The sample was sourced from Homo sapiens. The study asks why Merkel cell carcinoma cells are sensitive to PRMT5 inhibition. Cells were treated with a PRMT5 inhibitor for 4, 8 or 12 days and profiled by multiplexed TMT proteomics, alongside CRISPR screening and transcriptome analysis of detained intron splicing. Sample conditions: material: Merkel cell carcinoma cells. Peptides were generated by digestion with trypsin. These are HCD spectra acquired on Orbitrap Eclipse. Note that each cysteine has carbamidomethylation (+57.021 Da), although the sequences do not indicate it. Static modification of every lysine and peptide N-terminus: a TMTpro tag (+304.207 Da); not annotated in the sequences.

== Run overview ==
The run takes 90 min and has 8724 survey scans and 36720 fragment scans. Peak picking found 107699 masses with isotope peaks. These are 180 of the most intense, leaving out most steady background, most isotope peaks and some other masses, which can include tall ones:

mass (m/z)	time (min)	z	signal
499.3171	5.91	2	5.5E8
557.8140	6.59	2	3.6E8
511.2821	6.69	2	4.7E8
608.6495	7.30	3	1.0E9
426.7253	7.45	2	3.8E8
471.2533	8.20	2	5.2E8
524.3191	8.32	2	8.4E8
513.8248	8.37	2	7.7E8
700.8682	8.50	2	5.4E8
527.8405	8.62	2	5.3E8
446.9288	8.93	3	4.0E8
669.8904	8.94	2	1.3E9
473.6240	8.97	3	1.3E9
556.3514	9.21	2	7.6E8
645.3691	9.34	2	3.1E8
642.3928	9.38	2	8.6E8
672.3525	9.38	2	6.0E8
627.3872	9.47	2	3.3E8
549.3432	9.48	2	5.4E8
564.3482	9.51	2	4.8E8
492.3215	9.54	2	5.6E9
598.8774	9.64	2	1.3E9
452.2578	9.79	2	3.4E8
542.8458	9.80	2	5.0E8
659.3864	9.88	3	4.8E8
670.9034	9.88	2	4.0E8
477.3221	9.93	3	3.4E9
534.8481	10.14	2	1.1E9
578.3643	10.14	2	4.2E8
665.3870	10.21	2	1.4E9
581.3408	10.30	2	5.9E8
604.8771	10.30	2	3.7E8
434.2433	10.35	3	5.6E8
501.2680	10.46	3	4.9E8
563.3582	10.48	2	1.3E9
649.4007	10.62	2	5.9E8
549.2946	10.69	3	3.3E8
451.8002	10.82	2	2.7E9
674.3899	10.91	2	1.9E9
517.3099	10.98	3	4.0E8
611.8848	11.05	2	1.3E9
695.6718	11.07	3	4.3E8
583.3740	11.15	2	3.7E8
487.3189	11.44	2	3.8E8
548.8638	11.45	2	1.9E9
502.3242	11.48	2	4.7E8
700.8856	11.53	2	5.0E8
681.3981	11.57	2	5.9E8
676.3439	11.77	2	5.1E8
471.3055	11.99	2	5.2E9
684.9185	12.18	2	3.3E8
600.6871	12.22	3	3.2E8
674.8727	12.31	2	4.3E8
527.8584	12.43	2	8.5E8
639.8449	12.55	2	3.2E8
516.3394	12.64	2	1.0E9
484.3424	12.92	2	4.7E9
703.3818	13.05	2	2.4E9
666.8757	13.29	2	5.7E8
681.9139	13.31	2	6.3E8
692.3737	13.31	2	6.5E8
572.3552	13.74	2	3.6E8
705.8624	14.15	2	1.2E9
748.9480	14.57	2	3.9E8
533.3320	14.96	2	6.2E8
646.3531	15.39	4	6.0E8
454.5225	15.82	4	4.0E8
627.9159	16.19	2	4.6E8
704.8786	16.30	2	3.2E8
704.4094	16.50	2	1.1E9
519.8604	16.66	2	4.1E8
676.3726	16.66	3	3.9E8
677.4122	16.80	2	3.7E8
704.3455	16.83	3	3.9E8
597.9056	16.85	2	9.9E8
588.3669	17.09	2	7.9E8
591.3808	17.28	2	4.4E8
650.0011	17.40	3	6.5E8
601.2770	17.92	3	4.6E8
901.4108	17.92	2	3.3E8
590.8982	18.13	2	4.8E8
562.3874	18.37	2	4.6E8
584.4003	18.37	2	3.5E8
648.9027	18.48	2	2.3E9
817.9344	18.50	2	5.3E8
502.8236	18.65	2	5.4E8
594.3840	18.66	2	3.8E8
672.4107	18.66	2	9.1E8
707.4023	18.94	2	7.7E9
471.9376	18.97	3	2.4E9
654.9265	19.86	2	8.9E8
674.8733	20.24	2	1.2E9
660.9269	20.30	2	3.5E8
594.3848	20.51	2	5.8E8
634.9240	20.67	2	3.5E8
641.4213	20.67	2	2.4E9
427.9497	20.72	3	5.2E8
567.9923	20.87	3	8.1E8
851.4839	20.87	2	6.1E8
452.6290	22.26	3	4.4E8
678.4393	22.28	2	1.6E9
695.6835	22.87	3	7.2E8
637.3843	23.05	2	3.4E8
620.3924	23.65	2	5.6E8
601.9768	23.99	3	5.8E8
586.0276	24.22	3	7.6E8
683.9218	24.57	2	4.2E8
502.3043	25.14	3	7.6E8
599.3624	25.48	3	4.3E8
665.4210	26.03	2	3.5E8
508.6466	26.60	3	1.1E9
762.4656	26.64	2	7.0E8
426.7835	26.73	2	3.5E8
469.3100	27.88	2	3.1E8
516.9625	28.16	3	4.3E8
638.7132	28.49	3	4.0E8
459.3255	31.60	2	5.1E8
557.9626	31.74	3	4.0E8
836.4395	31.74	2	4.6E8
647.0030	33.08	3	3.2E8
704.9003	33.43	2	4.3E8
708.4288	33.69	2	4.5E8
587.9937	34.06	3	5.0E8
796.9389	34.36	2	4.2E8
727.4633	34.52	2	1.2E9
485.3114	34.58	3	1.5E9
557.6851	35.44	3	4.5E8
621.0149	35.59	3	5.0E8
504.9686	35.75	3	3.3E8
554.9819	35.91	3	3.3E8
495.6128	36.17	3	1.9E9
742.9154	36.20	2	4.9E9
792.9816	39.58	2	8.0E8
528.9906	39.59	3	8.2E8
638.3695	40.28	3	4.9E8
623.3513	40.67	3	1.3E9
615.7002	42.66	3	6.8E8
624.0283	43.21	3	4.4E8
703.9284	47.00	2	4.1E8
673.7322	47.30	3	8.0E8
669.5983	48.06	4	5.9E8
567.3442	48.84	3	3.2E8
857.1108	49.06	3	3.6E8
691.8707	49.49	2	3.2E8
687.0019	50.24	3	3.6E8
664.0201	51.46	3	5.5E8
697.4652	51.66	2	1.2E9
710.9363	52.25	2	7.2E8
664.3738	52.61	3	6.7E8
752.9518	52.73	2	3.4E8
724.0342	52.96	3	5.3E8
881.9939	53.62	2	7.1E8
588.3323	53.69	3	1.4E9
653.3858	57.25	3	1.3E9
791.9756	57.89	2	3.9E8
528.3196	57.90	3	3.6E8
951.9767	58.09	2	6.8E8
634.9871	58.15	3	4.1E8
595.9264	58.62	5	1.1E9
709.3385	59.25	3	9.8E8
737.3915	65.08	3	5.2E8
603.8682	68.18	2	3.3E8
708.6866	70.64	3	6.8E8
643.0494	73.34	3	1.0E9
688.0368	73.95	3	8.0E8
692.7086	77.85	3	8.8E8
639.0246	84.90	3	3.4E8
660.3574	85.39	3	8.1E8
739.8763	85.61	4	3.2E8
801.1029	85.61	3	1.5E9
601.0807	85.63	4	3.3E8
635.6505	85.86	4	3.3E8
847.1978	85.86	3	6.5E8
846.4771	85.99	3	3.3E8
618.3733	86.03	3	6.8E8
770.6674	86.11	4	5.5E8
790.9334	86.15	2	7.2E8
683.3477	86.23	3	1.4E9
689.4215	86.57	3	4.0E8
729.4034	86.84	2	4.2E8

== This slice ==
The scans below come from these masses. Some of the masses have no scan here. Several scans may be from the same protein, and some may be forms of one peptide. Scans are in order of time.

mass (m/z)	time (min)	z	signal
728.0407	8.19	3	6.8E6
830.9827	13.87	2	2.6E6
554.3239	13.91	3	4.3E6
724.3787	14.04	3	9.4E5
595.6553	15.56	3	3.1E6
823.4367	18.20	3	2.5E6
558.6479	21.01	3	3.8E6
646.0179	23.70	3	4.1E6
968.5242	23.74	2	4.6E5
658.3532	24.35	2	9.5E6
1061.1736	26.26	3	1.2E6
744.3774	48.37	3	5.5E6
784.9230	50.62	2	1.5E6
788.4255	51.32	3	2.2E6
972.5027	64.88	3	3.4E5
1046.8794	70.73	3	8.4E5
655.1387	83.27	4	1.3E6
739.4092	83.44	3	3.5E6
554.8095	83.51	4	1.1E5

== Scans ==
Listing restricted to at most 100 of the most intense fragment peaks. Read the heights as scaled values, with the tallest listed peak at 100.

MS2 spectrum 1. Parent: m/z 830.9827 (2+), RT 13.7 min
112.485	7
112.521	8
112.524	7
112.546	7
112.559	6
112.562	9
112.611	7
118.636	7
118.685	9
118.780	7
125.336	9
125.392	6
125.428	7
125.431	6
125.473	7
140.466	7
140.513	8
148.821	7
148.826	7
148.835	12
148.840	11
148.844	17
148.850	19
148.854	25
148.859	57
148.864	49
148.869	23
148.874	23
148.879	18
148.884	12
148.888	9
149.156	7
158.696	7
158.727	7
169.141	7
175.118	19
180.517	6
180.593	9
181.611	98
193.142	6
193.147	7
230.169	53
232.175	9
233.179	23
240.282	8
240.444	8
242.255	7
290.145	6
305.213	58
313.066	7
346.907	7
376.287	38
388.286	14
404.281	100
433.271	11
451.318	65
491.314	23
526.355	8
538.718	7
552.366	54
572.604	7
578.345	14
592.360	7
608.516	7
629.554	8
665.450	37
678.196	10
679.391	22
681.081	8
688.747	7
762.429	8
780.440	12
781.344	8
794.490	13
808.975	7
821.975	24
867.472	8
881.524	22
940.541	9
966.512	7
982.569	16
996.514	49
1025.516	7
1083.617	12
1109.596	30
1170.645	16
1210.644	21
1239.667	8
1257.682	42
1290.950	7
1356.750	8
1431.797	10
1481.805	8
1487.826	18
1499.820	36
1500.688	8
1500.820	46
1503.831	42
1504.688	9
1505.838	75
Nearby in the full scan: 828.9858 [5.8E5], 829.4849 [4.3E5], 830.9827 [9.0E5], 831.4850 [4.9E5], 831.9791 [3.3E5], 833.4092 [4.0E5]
Assigned peaks: y1 +K = 451.32, y2 +T = 552.37, y3 +L = 665.45, y4 +E = 794.49, y5 +S = 881.52, y6 +T = 982.57, y7 +T = 1083.62, y8 +S = 1170.65, y9 +S = 1257.68, b1 +V = 404.28, b2 +S = 491.31, b3 +S = 578.35, b4 +T = 679.39, b5 +T = 780.44, b6 +S = 867.47, b7 +E = 996.51, b8 +L = 1109.60, b9 +T = 1210.64, y9-H2O = 1239.67, b5-H2O = 762.43, a1 = 376.29, parent-H2O^2+ = 821.98, tag ion = 305.21
Ranked matches:
1) VSSTTSELTK	very strong
Source protein: Golgin subfamily B member 1 (GOLGB1, Q14789)

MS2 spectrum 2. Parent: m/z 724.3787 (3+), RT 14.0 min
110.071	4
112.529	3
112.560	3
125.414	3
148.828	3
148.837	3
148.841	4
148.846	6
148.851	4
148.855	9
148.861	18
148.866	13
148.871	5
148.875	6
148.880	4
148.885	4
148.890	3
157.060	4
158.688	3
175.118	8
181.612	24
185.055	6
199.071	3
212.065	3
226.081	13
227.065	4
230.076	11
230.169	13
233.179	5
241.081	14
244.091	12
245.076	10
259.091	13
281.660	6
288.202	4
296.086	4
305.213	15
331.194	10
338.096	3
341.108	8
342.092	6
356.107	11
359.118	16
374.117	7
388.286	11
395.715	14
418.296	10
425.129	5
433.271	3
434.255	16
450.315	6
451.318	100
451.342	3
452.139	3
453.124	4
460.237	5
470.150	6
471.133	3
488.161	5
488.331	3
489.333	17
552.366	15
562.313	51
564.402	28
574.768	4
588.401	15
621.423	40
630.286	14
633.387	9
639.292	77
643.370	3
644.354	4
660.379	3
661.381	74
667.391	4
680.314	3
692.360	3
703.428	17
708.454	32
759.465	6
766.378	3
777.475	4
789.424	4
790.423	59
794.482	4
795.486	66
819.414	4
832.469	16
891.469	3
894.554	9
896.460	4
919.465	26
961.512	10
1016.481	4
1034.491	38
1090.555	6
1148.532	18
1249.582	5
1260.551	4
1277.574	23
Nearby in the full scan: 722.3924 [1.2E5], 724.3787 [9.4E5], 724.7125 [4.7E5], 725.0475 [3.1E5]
Assigned peaks: y1 +K = 451.32, y2 +L = 564.40, y3 +G = 621.42, y4 +S = 708.45, y5 +S = 795.49, y6 +V = 894.55, b1 +E = 434.26, b2 +Q = 562.31, b3 +V = 661.38, b4 +E = 790.42, b5 +E = 919.47, b6 +D = 1034.49, b7 +N = 1148.53, b8 +E = 1277.57, y5-H2O = 777.48, b3-H2O = 643.37, b3-NH3 = 644.35, b6-H2O = 1016.48, b8-NH3 = 1260.55, a3 = 633.39, a5 = 891.47, a8 = 1249.58, internal NE-H2O = 226.08, internal ED-H2O = 227.07, internal DN = 230.08, internal EE-H2O = 241.08, internal NE = 244.09, internal ED = 245.08, internal EE = 259.09, internal EDN-H2O = 341.11, internal EED-H2O = 356.11, internal EDN = 359.12, internal EED = 374.12, internal EEDN = 488.16, tag ion = 305.21
Ranked matches:
1) EQVEEDNEVSSGLK	very strong
Source protein: Golgin subfamily B member 1 (GOLGB1, Q14789)

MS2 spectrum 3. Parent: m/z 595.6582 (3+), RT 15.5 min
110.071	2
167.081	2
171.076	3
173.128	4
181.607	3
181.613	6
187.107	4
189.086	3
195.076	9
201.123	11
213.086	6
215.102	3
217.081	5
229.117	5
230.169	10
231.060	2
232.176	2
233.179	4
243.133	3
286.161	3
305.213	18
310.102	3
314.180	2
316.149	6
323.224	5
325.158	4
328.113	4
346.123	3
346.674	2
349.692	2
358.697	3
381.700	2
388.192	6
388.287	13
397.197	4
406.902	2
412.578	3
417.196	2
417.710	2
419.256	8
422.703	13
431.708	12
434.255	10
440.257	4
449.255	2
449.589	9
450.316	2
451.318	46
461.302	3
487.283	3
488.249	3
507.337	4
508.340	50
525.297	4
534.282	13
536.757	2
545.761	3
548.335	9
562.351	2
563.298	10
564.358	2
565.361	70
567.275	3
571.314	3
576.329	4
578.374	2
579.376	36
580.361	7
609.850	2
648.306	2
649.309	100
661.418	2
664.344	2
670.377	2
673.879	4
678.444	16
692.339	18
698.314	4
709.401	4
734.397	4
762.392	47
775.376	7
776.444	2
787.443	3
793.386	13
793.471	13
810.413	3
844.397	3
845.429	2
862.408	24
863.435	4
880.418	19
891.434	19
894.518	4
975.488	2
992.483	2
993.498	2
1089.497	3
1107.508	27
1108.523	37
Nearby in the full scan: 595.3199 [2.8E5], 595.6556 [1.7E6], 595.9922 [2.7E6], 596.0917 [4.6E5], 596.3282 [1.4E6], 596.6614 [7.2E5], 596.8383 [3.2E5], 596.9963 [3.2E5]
Assigned peaks: y1 +K = 451.32, y2 +N = 565.36, y3 +I = 678.44, y4 +D = 793.47, y5 +T = 894.52, b1 +N = 419.26, b2 +D = 534.28, b3 +D = 649.31, b4 +I = 762.39, b5 +E = 891.43, b6 +T = 992.48, b7 +D = 1107.51, y2-NH3 = 548.34, y3-NH3 = 661.42, y4-NH3 = 776.44, b7-H2O = 1089.50, a4 = 734.40, a5 = 863.44, internal TD-CO = 189.09, internal DI-CO = 201.12, internal TD = 217.08, internal DI = 229.12, internal DD = 231.06, internal IE = 243.13, internal ETD-H2O = 328.11, internal ETD = 346.12, tag ion = 305.21
Ranked matches:
1) NDDIETDINK	strong
Source protein: Cytosolic carboxypeptidase 1 (AGTPBP1, Q9UPW5)

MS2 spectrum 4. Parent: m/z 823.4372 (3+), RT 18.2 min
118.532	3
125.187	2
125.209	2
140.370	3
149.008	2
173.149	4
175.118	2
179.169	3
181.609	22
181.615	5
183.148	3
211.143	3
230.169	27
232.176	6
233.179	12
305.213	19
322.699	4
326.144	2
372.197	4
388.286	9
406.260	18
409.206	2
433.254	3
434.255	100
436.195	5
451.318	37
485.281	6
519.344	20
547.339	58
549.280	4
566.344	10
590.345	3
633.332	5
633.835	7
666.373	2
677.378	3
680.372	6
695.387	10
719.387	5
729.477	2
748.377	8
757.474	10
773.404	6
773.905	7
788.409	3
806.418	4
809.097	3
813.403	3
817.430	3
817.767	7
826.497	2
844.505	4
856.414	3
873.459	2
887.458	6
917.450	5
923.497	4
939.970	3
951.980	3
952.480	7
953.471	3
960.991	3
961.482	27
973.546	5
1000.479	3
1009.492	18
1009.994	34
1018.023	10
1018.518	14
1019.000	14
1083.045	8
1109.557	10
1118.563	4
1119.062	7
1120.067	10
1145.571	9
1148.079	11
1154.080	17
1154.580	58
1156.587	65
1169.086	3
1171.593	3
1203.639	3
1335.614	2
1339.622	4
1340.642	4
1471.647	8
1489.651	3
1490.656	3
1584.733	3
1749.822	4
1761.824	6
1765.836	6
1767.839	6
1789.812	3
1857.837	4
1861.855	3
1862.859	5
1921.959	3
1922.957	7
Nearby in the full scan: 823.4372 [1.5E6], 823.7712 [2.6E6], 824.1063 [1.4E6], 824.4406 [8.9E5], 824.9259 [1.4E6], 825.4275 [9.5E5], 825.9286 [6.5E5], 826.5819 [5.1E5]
Assigned peaks: y1 +K = 451.32, y2 +D = 566.34, y3 +E = 695.39, y5 +VE = 923.50, y7 +GE = 1109.56, y8^2+ +R = 633.33, y10^2+ +TE = 748.38, y12^2+ +SE = 856.41, y14 +PL = 1921.96, y14^2+ = 961.48, y15^2+ +I = 1018.02, b1 +E = 434.26, b2 +I = 547.34, b4 +PL = 757.47, b5 +S = 844.51, b6 +E = 973.55, b8 +TE = 1203.64, b9^2+ +R = 680.37, b11^2+ +GE = 773.40, b13^2+ +VE = 887.46, b14^2+ +E = 951.98, b15^2+ +D = 1009.49, y3-H2O = 677.38, y4-H2O = 806.42, y14-H2O^2+ = 952.48, b5-H2O = 826.50, b15-H2O^2+ = 1000.48, a1 = 406.26, a2 = 519.34, a4 = 729.48, parent-H2O^3+ = 817.43, internal IP-CO = 183.15, internal IP = 211.14, tag ion = 305.21, y8^2+ iso1 = 633.84, b11^2+ iso1 = 773.91, parent-H2O^3+ iso1 = 817.77, b15^2+ iso1 = 1009.99, y15^2+ iso1 = 1018.52
Ranked matches:
1) EIPLSETERGEVEEDK	very strong
Source protein: Golgin subfamily B member 1 (GOLGB1, Q14789)

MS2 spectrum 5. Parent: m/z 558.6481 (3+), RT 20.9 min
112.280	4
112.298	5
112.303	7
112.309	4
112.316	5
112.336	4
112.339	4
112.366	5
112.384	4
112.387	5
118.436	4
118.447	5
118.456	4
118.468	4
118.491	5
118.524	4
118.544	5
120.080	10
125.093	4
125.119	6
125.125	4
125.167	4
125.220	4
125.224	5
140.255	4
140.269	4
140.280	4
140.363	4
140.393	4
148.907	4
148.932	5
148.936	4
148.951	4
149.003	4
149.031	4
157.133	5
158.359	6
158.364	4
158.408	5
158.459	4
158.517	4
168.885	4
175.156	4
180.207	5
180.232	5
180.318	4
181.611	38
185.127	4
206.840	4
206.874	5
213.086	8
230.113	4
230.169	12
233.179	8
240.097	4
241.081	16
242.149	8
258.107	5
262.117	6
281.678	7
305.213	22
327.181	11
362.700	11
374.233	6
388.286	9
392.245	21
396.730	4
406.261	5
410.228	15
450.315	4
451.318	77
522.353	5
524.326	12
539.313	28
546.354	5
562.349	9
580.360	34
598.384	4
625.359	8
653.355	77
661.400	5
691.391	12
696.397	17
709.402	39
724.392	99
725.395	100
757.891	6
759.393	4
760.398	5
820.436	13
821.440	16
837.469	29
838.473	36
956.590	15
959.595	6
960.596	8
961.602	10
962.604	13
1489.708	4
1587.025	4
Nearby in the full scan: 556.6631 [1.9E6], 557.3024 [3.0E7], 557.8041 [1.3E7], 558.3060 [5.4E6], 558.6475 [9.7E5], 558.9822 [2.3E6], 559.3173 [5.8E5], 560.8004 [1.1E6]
Assigned peaks: y1 +K = 451.32, y2 +E = 580.36, y3 +E = 709.40, b1 +S = 392.25, b2 +F = 539.31, b3 +N = 653.36, b4 +A = 724.39, b5 +L = 837.47, y2-H2O = 562.35, y2-H2O^2+ = 281.68, y3-H2O = 691.39, y4-NH3 = 820.44, y4-H2O^2+ = 410.23, a3 = 625.36, a4 = 696.40, internal AL-CO = 157.13, internal AL = 185.13, internal QE-CO = 230.11, internal QE-H2O = 240.10, internal LQ = 242.15, internal QE = 258.11, internal FN = 262.12, immonium F = 120.08, tag ion = 305.21
Ranked matches:
1) SFNALQEEK	very strong
Source protein: Golgin subfamily B member 1 (GOLGB1, Q14789)

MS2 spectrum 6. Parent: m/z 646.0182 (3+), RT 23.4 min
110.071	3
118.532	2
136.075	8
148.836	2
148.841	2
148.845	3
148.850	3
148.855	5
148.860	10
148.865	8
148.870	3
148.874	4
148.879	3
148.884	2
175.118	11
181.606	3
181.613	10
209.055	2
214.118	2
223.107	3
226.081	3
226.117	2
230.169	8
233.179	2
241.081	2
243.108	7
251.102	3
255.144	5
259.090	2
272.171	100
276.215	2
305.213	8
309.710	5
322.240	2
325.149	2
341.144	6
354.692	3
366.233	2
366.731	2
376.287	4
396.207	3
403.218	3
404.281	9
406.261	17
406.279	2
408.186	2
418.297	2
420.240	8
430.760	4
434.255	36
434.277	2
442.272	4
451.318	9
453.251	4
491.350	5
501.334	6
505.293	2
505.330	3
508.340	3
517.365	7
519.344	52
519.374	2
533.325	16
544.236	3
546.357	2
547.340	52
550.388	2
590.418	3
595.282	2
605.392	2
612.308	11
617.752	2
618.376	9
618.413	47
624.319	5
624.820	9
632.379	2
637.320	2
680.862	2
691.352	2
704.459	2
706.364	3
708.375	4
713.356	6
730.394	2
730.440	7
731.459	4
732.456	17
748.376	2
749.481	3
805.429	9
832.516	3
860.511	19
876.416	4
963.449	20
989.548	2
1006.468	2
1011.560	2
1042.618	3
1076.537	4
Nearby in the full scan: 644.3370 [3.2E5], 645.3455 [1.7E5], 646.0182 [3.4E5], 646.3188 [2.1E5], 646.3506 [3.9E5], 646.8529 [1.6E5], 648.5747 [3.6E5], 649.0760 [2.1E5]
Assigned peaks: y1 +R = 175.12, y2 +P = 272.17, y5 +PQD = 612.31, y6 +T = 713.36, y7 +Y = 876.42, y8 +S = 963.45, y9 +I = 1076.54, b1 +T = 406.26, b2 +I = 519.34, b3 +V = 618.41, b4 +N = 732.46, b5 +Q = 860.51, y2-NH3 = 255.14, y5-NH3 = 595.28, b2-H2O = 501.33, b7-H2O = 1042.62, a2 = 491.35, a3 = 590.42, a4 = 704.46, a5 = 832.52, internal VN = 214.12, internal SY-CO = 223.11, internal PQ = 226.12, internal NQ = 243.11, internal SY = 251.10, internal PQD = 341.14, immonium Y = 136.08, tag ion = 305.21
Ranked matches:
1) TIVNQISYTPQDPR	very strong
Source protein: Glutamine-dependent NAD(+) synthetase (NADSYN1, Q6IA69)

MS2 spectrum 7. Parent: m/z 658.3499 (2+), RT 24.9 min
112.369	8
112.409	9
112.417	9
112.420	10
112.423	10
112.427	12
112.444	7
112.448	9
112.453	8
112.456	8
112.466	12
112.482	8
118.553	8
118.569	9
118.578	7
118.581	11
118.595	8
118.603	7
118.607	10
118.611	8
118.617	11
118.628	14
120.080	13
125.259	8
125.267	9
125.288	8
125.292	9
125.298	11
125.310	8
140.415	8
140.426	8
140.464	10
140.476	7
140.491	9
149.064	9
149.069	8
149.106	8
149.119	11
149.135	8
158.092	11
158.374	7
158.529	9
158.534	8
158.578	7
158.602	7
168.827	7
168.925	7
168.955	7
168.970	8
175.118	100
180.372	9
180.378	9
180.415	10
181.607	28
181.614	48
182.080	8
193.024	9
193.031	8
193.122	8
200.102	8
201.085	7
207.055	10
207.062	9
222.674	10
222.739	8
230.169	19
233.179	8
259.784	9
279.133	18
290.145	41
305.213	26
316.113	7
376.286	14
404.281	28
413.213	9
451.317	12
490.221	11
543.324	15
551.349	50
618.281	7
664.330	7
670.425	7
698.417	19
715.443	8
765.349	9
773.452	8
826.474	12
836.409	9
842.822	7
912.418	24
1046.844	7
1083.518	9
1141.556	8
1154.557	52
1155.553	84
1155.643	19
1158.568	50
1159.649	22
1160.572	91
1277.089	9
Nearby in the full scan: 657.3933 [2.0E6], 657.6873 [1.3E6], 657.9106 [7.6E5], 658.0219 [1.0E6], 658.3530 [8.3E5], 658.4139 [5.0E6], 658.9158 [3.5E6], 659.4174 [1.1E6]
Assigned peaks: y1 +R = 175.12, y2 +D = 290.15, y4 +AE = 490.22, y5 +Q = 618.28, y6 +F = 765.35, y7 +F = 912.42, b1 +V = 404.28, b2 +F = 551.35, b3 +F = 698.42, b4 +Q = 826.47, y1-NH3 = 158.09, a1 = 376.29, a3 = 670.43, internal AED = 316.11, immonium F = 120.08, tag ion = 305.21
Ranked matches:
1) VFFQAEDR	very strong
Source protein: Activator of basal transcription 1 (ABT1, Q9ULW3)

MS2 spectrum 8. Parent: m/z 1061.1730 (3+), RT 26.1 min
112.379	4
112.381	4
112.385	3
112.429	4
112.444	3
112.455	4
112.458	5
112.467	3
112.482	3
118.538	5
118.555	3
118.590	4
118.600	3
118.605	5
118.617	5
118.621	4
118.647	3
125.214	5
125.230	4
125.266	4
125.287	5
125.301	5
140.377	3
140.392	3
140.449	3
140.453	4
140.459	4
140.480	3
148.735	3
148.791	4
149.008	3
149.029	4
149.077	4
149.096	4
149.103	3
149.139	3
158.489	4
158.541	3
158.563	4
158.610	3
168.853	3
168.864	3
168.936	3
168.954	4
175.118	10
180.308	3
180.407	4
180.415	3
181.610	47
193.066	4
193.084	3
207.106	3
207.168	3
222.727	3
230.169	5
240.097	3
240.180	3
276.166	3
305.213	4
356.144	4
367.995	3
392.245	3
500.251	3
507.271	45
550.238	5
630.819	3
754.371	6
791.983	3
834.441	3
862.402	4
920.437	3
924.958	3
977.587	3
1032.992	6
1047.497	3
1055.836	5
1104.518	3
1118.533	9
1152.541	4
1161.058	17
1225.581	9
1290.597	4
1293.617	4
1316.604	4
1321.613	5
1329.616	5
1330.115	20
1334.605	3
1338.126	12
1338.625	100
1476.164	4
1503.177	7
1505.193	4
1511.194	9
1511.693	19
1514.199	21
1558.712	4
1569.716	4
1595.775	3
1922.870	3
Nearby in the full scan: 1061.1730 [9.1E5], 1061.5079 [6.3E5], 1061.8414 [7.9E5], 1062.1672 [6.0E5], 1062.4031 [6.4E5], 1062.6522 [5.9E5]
Assigned peaks: y1 +R = 175.12, y2 +T = 276.17, y4 +CN = 550.24, y8 = 1047.50, y9 +A = 1118.53, y11 +SE = 1334.61, y22^2+ = 1338.13, b1 +S = 392.25, b2 +D = 507.27, b5 +PEE = 862.40, b8^2+ +LRE = 630.82, y11-H2O = 1316.60, y22-NH3^2+ = 1329.62, tag ion = 305.21
Ranked matches:
1) SDPEELREPQQSFSEAQQQLCNTR	strong
Source protein: Golgin subfamily B member 1 (GOLGB1, Q14789)

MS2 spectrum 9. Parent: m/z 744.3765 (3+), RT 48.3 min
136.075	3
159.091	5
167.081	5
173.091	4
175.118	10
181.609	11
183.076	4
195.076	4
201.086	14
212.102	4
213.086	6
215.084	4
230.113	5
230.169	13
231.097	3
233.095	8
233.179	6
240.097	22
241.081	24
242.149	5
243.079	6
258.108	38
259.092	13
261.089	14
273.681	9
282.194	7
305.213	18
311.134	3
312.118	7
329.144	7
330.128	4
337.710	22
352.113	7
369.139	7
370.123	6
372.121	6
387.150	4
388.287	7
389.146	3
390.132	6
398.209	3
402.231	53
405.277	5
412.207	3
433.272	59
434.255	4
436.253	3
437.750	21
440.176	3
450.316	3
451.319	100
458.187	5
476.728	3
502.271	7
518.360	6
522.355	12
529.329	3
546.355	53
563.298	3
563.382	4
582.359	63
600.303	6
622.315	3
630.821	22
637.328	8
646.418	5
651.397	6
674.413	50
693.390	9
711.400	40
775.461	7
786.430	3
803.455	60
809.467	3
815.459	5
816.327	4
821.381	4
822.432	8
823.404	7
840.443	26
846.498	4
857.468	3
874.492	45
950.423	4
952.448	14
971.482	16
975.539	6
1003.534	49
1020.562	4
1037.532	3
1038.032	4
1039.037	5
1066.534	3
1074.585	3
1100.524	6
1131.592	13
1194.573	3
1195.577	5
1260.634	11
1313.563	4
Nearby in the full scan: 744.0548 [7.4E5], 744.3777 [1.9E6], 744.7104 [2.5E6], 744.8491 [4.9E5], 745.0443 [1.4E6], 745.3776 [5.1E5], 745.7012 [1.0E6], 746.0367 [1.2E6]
Assigned peaks: y1 +K = 451.32, y2 +M = 582.36, y3 +E = 711.40, y4 +E = 840.44, y5 +M = 971.48, y6 +E = 1100.52, b1 +Q = 433.27, b2 +L = 546.36, b3 +Q = 674.41, b4 +E = 803.46, b5 +A = 874.49, b6 +E = 1003.53, b7 +Q = 1131.59, b8 +E = 1260.63, y3-H2O = 693.39, y4-H2O = 822.43, b2-NH3 = 529.33, b4-NH3 = 786.43, b5-NH3 = 857.47, a1 = 405.28, a2 = 518.36, a3 = 646.42, a4 = 775.46, a5 = 846.50, a6 = 975.54, internal EA-CO = 173.09, internal EA-H2O = 183.08, internal EA = 201.09, internal QE-CO = 230.11, internal EE-CO = 231.10, internal EM-CO = 233.10, internal QE-H2O = 240.10, internal EE-H2O = 241.08, internal LQ = 242.15, internal EM-H2O = 243.08, internal QE = 258.11, internal EE = 259.09, internal EM = 261.09, internal QEA-H2O = 311.13, internal EAE-H2O = 312.12, internal QEA = 329.14, internal EAE = 330.13, internal EQE-H2O = 369.14, internal EME-H2O = 372.12, internal EQE = 387.15, internal QEM = 389.15, internal EME = 390.13, internal QEAE = 458.19, tag ion = 305.21
Ranked matches:
1) QLQEAEQEMEEMK	very strong
Source protein: Golgin subfamily B member 1 (GOLGB1, Q14789)

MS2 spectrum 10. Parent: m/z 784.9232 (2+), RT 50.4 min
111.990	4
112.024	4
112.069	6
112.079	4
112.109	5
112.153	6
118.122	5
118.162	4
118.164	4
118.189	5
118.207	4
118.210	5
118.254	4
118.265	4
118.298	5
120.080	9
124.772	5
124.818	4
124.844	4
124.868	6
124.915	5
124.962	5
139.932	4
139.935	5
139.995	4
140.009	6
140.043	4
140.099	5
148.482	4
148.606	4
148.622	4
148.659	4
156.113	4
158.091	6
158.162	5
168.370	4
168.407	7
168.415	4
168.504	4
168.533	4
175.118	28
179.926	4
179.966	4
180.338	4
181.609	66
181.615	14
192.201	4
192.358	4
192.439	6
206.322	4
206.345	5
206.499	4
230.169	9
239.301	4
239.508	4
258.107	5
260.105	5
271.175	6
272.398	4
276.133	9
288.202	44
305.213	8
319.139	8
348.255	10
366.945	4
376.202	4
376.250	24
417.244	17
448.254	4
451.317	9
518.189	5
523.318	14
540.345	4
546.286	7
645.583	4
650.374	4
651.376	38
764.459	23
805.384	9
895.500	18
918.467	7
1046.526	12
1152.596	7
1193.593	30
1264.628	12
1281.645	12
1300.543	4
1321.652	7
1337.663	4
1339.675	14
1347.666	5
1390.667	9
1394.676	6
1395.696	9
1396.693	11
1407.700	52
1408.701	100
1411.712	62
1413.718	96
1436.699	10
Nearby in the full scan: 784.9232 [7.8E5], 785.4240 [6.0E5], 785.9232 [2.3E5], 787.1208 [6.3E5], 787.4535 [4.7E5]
Assigned peaks: y1 +R = 175.12, y2 +L = 288.20, y3 +E = 417.24, y4 +E = 546.29, y6 +MQ = 805.38, y7 +I = 918.47, y8 +Q = 1046.53, y9 +F = 1193.59, b1 +A = 376.25, b2 +F = 523.32, b3 +Q = 651.38, b4 +I = 764.46, b5 +M = 895.50, b7 +QE = 1152.60, b8 +E = 1281.65, y1-NH3 = 158.09, y2-NH3 = 271.18, a1 = 348.26, internal MQEE = 518.19, immonium F = 120.08, tag ion = 305.21
Ranked matches:
1) AFQIMQEELR	very strong
Source protein: Golgin subfamily B member 1 (GOLGB1, Q14789)

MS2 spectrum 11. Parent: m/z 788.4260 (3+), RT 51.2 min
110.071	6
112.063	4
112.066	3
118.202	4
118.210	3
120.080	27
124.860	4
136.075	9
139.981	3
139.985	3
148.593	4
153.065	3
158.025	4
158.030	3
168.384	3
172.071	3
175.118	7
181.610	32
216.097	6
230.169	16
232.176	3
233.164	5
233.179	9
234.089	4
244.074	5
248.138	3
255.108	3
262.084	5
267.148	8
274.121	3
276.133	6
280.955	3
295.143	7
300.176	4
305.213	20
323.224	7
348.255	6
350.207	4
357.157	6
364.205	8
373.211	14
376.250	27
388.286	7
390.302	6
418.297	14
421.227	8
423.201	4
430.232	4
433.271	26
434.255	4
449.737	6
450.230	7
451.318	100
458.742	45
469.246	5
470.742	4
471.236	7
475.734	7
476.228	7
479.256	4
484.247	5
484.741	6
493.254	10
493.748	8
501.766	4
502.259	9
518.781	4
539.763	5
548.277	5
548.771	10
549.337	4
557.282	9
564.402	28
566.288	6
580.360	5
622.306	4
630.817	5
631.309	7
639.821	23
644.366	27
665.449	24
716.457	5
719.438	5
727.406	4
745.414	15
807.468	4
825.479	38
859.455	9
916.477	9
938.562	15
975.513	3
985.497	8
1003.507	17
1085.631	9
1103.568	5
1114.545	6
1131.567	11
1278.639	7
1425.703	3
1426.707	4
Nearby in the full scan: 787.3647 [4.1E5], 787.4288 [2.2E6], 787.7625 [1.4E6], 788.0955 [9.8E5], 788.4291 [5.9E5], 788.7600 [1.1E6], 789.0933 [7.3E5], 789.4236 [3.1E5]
Assigned peaks: y1 +K = 451.32, y2 +I = 564.40, y3 +T = 665.45, y4 +C = 825.48, y5 +I = 938.56, y6 +F = 1085.63, b1 +A = 376.25, b2 +G = 433.27, b4 +PN = 644.37, b5 +T = 745.41, b6 +N = 859.46, b7 +G = 916.48, b8 +S = 1003.51, b9 +Q = 1131.57, b10 +F = 1278.64, b11 +F = 1425.70, y4-H2O = 807.47, b5-H2O = 727.41, b8-H2O = 985.50, b9-NH3 = 1114.55, a1 = 348.26, a8 = 975.51, a9 = 1103.57, internal NG = 172.07, internal NT = 216.10, internal CT-CO = 234.09, internal CT-H2O = 244.07, internal QF-CO = 248.14, internal CT = 262.08, internal FF-CO = 267.15, internal IC = 274.12, internal QF = 276.13, internal FF = 295.14, internal QFF = 423.20, immonium F = 120.08, tag ion = 305.21, b11 iso1 = 1426.71
Ranked matches:
1) AGPNTNGSQFFICTIK	very strong
Source protein: Peptidyl-prolyl cis-trans isomerase F, mitochondrial (PPIF, P30405)

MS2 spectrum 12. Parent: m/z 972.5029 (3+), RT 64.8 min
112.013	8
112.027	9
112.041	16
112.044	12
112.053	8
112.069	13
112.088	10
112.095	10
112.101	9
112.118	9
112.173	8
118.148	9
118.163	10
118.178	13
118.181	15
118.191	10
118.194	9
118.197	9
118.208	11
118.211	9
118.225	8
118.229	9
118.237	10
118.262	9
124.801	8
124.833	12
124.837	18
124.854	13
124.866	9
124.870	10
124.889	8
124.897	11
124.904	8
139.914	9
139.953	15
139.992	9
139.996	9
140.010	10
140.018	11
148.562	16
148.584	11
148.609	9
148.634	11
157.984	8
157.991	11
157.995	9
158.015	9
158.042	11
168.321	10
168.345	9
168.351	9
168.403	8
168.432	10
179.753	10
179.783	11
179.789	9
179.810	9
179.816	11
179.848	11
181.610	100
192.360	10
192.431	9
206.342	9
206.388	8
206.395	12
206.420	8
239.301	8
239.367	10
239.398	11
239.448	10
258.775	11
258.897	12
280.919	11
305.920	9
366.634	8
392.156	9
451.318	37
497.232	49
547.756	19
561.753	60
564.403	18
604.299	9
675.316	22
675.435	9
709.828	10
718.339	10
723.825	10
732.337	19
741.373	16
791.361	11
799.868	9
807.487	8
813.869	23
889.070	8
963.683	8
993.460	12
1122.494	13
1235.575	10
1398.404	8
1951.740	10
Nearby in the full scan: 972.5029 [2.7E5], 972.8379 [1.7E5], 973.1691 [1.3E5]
Assigned peaks: y1 +K = 451.32, y2 +L = 564.40, y4 +DQ = 807.49, b4 = 741.37, b6 +HD = 993.46, b6^2+ = 497.23, b7 +E = 1122.49, b7^2+ = 561.75, b8 +I = 1235.58, b9^2+ +N = 675.32, b10^2+ +N = 732.34, b11^2+ +Y = 813.87, y3-NH3 = 675.44, b10-NH3^2+ = 723.83, internal NNY = 392.16
Ranked matches:
1) DFSSHDEINNYLQQIDQLK	very strong
Source protein: Golgin subfamily B member 1 (GOLGB1, Q14789)

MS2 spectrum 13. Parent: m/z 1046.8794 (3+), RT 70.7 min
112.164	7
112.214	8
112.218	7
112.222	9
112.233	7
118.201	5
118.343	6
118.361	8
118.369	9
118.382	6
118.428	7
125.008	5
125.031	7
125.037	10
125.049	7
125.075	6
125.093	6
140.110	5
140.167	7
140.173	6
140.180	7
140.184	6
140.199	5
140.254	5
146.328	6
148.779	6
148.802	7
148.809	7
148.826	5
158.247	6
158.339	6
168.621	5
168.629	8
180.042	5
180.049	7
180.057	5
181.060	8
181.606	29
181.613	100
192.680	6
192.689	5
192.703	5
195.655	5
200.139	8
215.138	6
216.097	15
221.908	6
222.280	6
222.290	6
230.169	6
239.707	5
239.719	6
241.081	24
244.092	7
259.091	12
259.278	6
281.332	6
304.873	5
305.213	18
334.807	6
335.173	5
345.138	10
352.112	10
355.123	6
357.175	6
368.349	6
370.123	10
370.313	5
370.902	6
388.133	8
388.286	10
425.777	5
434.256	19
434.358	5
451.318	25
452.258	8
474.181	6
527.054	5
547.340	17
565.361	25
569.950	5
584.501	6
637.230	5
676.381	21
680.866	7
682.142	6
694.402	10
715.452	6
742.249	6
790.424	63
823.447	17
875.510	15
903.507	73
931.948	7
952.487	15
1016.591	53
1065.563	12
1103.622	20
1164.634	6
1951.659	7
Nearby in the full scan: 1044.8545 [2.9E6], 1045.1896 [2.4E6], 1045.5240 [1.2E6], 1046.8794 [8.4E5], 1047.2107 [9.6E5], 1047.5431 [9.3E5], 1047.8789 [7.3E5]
Assigned peaks: y1 +K = 451.32, y2 +N = 565.36, y3 +E = 694.40, y4 +E = 823.45, y5 +E = 952.49, y6 +L = 1065.56, y7 +V = 1164.63, b1 +E = 434.26, b2 +L = 547.34, b3 +E = 676.38, b4 +N = 790.42, b5 +L = 903.51, b6 +L = 1016.59, b7 +S = 1103.62, a5 = 875.51, internal SQE = 345.14, internal LEN = 357.18, internal EEE-H2O = 370.12, internal EEE = 388.13, internal SQEE = 474.18, tag ion = 305.21
Ranked matches:
1) ELENLLSQEEEENIVLEEENK	very strong
Source protein: Golgin subfamily B member 1 (GOLGB1, Q14789)

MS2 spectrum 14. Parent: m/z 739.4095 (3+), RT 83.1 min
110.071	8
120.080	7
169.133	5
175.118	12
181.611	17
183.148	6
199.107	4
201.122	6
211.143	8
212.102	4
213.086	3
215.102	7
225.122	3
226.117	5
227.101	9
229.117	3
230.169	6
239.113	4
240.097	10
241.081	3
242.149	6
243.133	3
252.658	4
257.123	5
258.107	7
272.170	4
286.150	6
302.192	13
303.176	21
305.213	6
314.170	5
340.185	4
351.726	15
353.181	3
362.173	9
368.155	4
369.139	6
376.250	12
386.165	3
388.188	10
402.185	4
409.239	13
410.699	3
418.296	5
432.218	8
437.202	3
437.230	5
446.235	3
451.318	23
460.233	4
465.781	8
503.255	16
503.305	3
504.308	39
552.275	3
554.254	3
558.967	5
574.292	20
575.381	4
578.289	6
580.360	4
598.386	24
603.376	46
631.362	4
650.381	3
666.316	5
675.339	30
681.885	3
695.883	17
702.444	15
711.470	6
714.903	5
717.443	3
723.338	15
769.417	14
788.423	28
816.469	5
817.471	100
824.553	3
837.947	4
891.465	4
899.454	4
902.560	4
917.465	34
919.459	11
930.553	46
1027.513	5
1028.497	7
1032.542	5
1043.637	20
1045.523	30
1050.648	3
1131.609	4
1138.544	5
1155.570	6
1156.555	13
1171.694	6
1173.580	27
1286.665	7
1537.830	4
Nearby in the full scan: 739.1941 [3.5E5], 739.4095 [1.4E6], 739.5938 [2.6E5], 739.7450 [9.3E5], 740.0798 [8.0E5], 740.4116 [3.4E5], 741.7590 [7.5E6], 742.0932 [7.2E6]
Assigned peaks: y1 +R = 175.12, y2 +Q = 303.18, y3 +E = 432.22, y4 +A = 503.26, y5 +A = 574.29, y6 +T = 675.34, y7 +L = 788.42, y8 +E = 917.47, y9 +Q = 1045.52, y10 +Q = 1173.58, y11 +L = 1286.67, b1 +A = 376.25, b2 +Q = 504.31, b3 +V = 603.38, b4 +V = 702.44, b5 +D = 817.47, b6 +L = 930.55, b7 +L = 1043.64, b8 +Q = 1171.69, y2-NH3 = 286.15, y8-H2O = 899.45, y9-H2O = 1027.51, y9-NH3 = 1028.50, y10-H2O = 1155.57, y10-NH3 = 1156.56, y10-H2O^2+ = 578.29, a3 = 575.38, a6 = 902.56, internal DL-CO = 201.12, internal VD = 215.10, internal EL-H2O = 225.12, internal DL = 229.12, internal QE-H2O = 240.10, internal LQ = 242.15, internal EL = 243.13, internal QQ = 257.12, internal QE = 258.11, internal VVD = 314.17, internal QQE-H2O = 368.16, internal QQE = 386.17, tag ion = 305.21
Ranked matches:
1) AQVVDLLQQELTAAEQR	very strong
Source protein: Golgin subfamily B member 1 (GOLGB1, Q14789)

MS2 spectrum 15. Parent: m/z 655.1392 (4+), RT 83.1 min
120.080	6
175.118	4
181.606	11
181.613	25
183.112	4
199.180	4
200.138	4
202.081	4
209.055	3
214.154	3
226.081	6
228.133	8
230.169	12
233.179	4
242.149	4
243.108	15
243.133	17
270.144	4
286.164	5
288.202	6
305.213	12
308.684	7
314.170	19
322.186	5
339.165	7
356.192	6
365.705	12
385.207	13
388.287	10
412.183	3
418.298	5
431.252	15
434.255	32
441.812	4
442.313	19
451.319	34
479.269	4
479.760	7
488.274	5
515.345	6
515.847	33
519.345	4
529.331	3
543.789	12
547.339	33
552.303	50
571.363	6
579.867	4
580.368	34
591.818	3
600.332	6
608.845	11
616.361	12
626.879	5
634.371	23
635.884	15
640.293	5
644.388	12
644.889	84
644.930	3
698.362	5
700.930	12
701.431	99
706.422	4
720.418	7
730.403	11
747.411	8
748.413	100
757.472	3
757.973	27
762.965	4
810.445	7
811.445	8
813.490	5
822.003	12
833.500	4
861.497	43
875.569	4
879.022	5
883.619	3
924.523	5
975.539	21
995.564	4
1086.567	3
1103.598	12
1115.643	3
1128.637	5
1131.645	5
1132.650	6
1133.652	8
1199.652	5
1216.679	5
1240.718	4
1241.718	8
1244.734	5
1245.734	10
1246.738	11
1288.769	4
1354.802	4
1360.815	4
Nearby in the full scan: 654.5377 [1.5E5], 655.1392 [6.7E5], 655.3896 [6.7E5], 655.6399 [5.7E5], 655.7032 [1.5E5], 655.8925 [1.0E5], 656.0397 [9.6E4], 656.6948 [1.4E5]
Assigned peaks: y1 +K = 451.32, y2 +K = 883.62, y2^2+ = 442.31, y3^2+ +F = 515.85, y4^2+ +E = 580.37, y5 +E = 1288.77, y5^2+ = 644.89, y6^2+ +I = 701.43, y7^2+ +L = 757.97, y8^2+ +Q = 822.00, y9^2+ +N = 879.02, b1 +E = 434.26, b2 +I = 547.34, b3 +S = 634.37, b4 +N = 748.41, b5 +L = 861.50, b6 +N = 975.54, b7 +Q = 1103.60, b8 +L = 1216.68, y4-H2O^2+ = 571.36, y5-H2O^2+ = 635.88, y8-NH3^2+ = 813.49, b2-H2O = 529.33, b3-H2O = 616.36, b4-H2O = 730.40, b7-NH3 = 1086.57, b8-NH3 = 1199.65, a2 = 519.35, a4 = 720.42, a5 = 833.50, internal NL-CO = 200.14, internal SN = 202.08, internal QL-CO = 214.15, internal NL = 228.13, internal QL = 242.15, internal NQ = 243.11, internal IE = 243.13, internal LNQ = 356.19, immonium F = 120.08, tag ion = 305.21
Ranked matches:
1) EISNLNQLIEEFKK	very strong
Source protein: Golgin subfamily B member 1 (GOLGB1, Q14789)

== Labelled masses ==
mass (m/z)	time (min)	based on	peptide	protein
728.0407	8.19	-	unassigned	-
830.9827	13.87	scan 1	VSSTTSELTK	GOLGB1
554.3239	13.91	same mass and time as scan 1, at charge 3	VSSTTSELTK	GOLGB1
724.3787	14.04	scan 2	EQVEEDNEVSSGLK	GOLGB1
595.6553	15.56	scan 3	NDDIETDINK	AGTPBP1
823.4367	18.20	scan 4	EIPLSETERGEVEEDK	GOLGB1
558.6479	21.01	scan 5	SFNALQEEK	GOLGB1
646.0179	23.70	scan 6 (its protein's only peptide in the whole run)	TIVNQISYTPQDPR	NADSYN1 (rests on one peptide)
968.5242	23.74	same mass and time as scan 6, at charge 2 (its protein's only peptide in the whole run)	TIVNQISYTPQDPR	NADSYN1 (rests on one peptide)
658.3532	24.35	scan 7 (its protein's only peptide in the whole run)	VFFQAEDR	ABT1 (rests on one peptide)
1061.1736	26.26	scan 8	SDPEELREPQQSFSEAQQQLCNTR	GOLGB1
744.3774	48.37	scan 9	QLQEAEQEMEEMK	GOLGB1
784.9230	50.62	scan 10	AFQIMQEELR	GOLGB1
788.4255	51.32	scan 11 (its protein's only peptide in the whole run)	AGPNTNGSQFFICTIK	PPIF (rests on one peptide)
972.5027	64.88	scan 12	DFSSHDEINNYLQQIDQLK	GOLGB1
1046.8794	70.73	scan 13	ELENLLSQEEEENIVLEEENK	GOLGB1
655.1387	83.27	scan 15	EISNLNQLIEEFKK	GOLGB1
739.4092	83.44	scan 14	AQVVDLLQQELTAAEQR	GOLGB1
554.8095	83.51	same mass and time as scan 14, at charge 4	AQVVDLLQQELTAAEQR	GOLGB1

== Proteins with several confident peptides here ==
- Scans 1, 2, 4, 5, 8, 9, 10, 12, 13, 14 and 15: 11 peptides of Golgin subfamily B member 1 (GOLGB1, Q14789). These scans cover residues 272-288, 717-730, 947-960, 1026-1041, 1325-1334, 1663-1675, 1828-1846, 2412-2432, 2589-2597, 2930-2939 and 3124-3147 of its 3259 residues.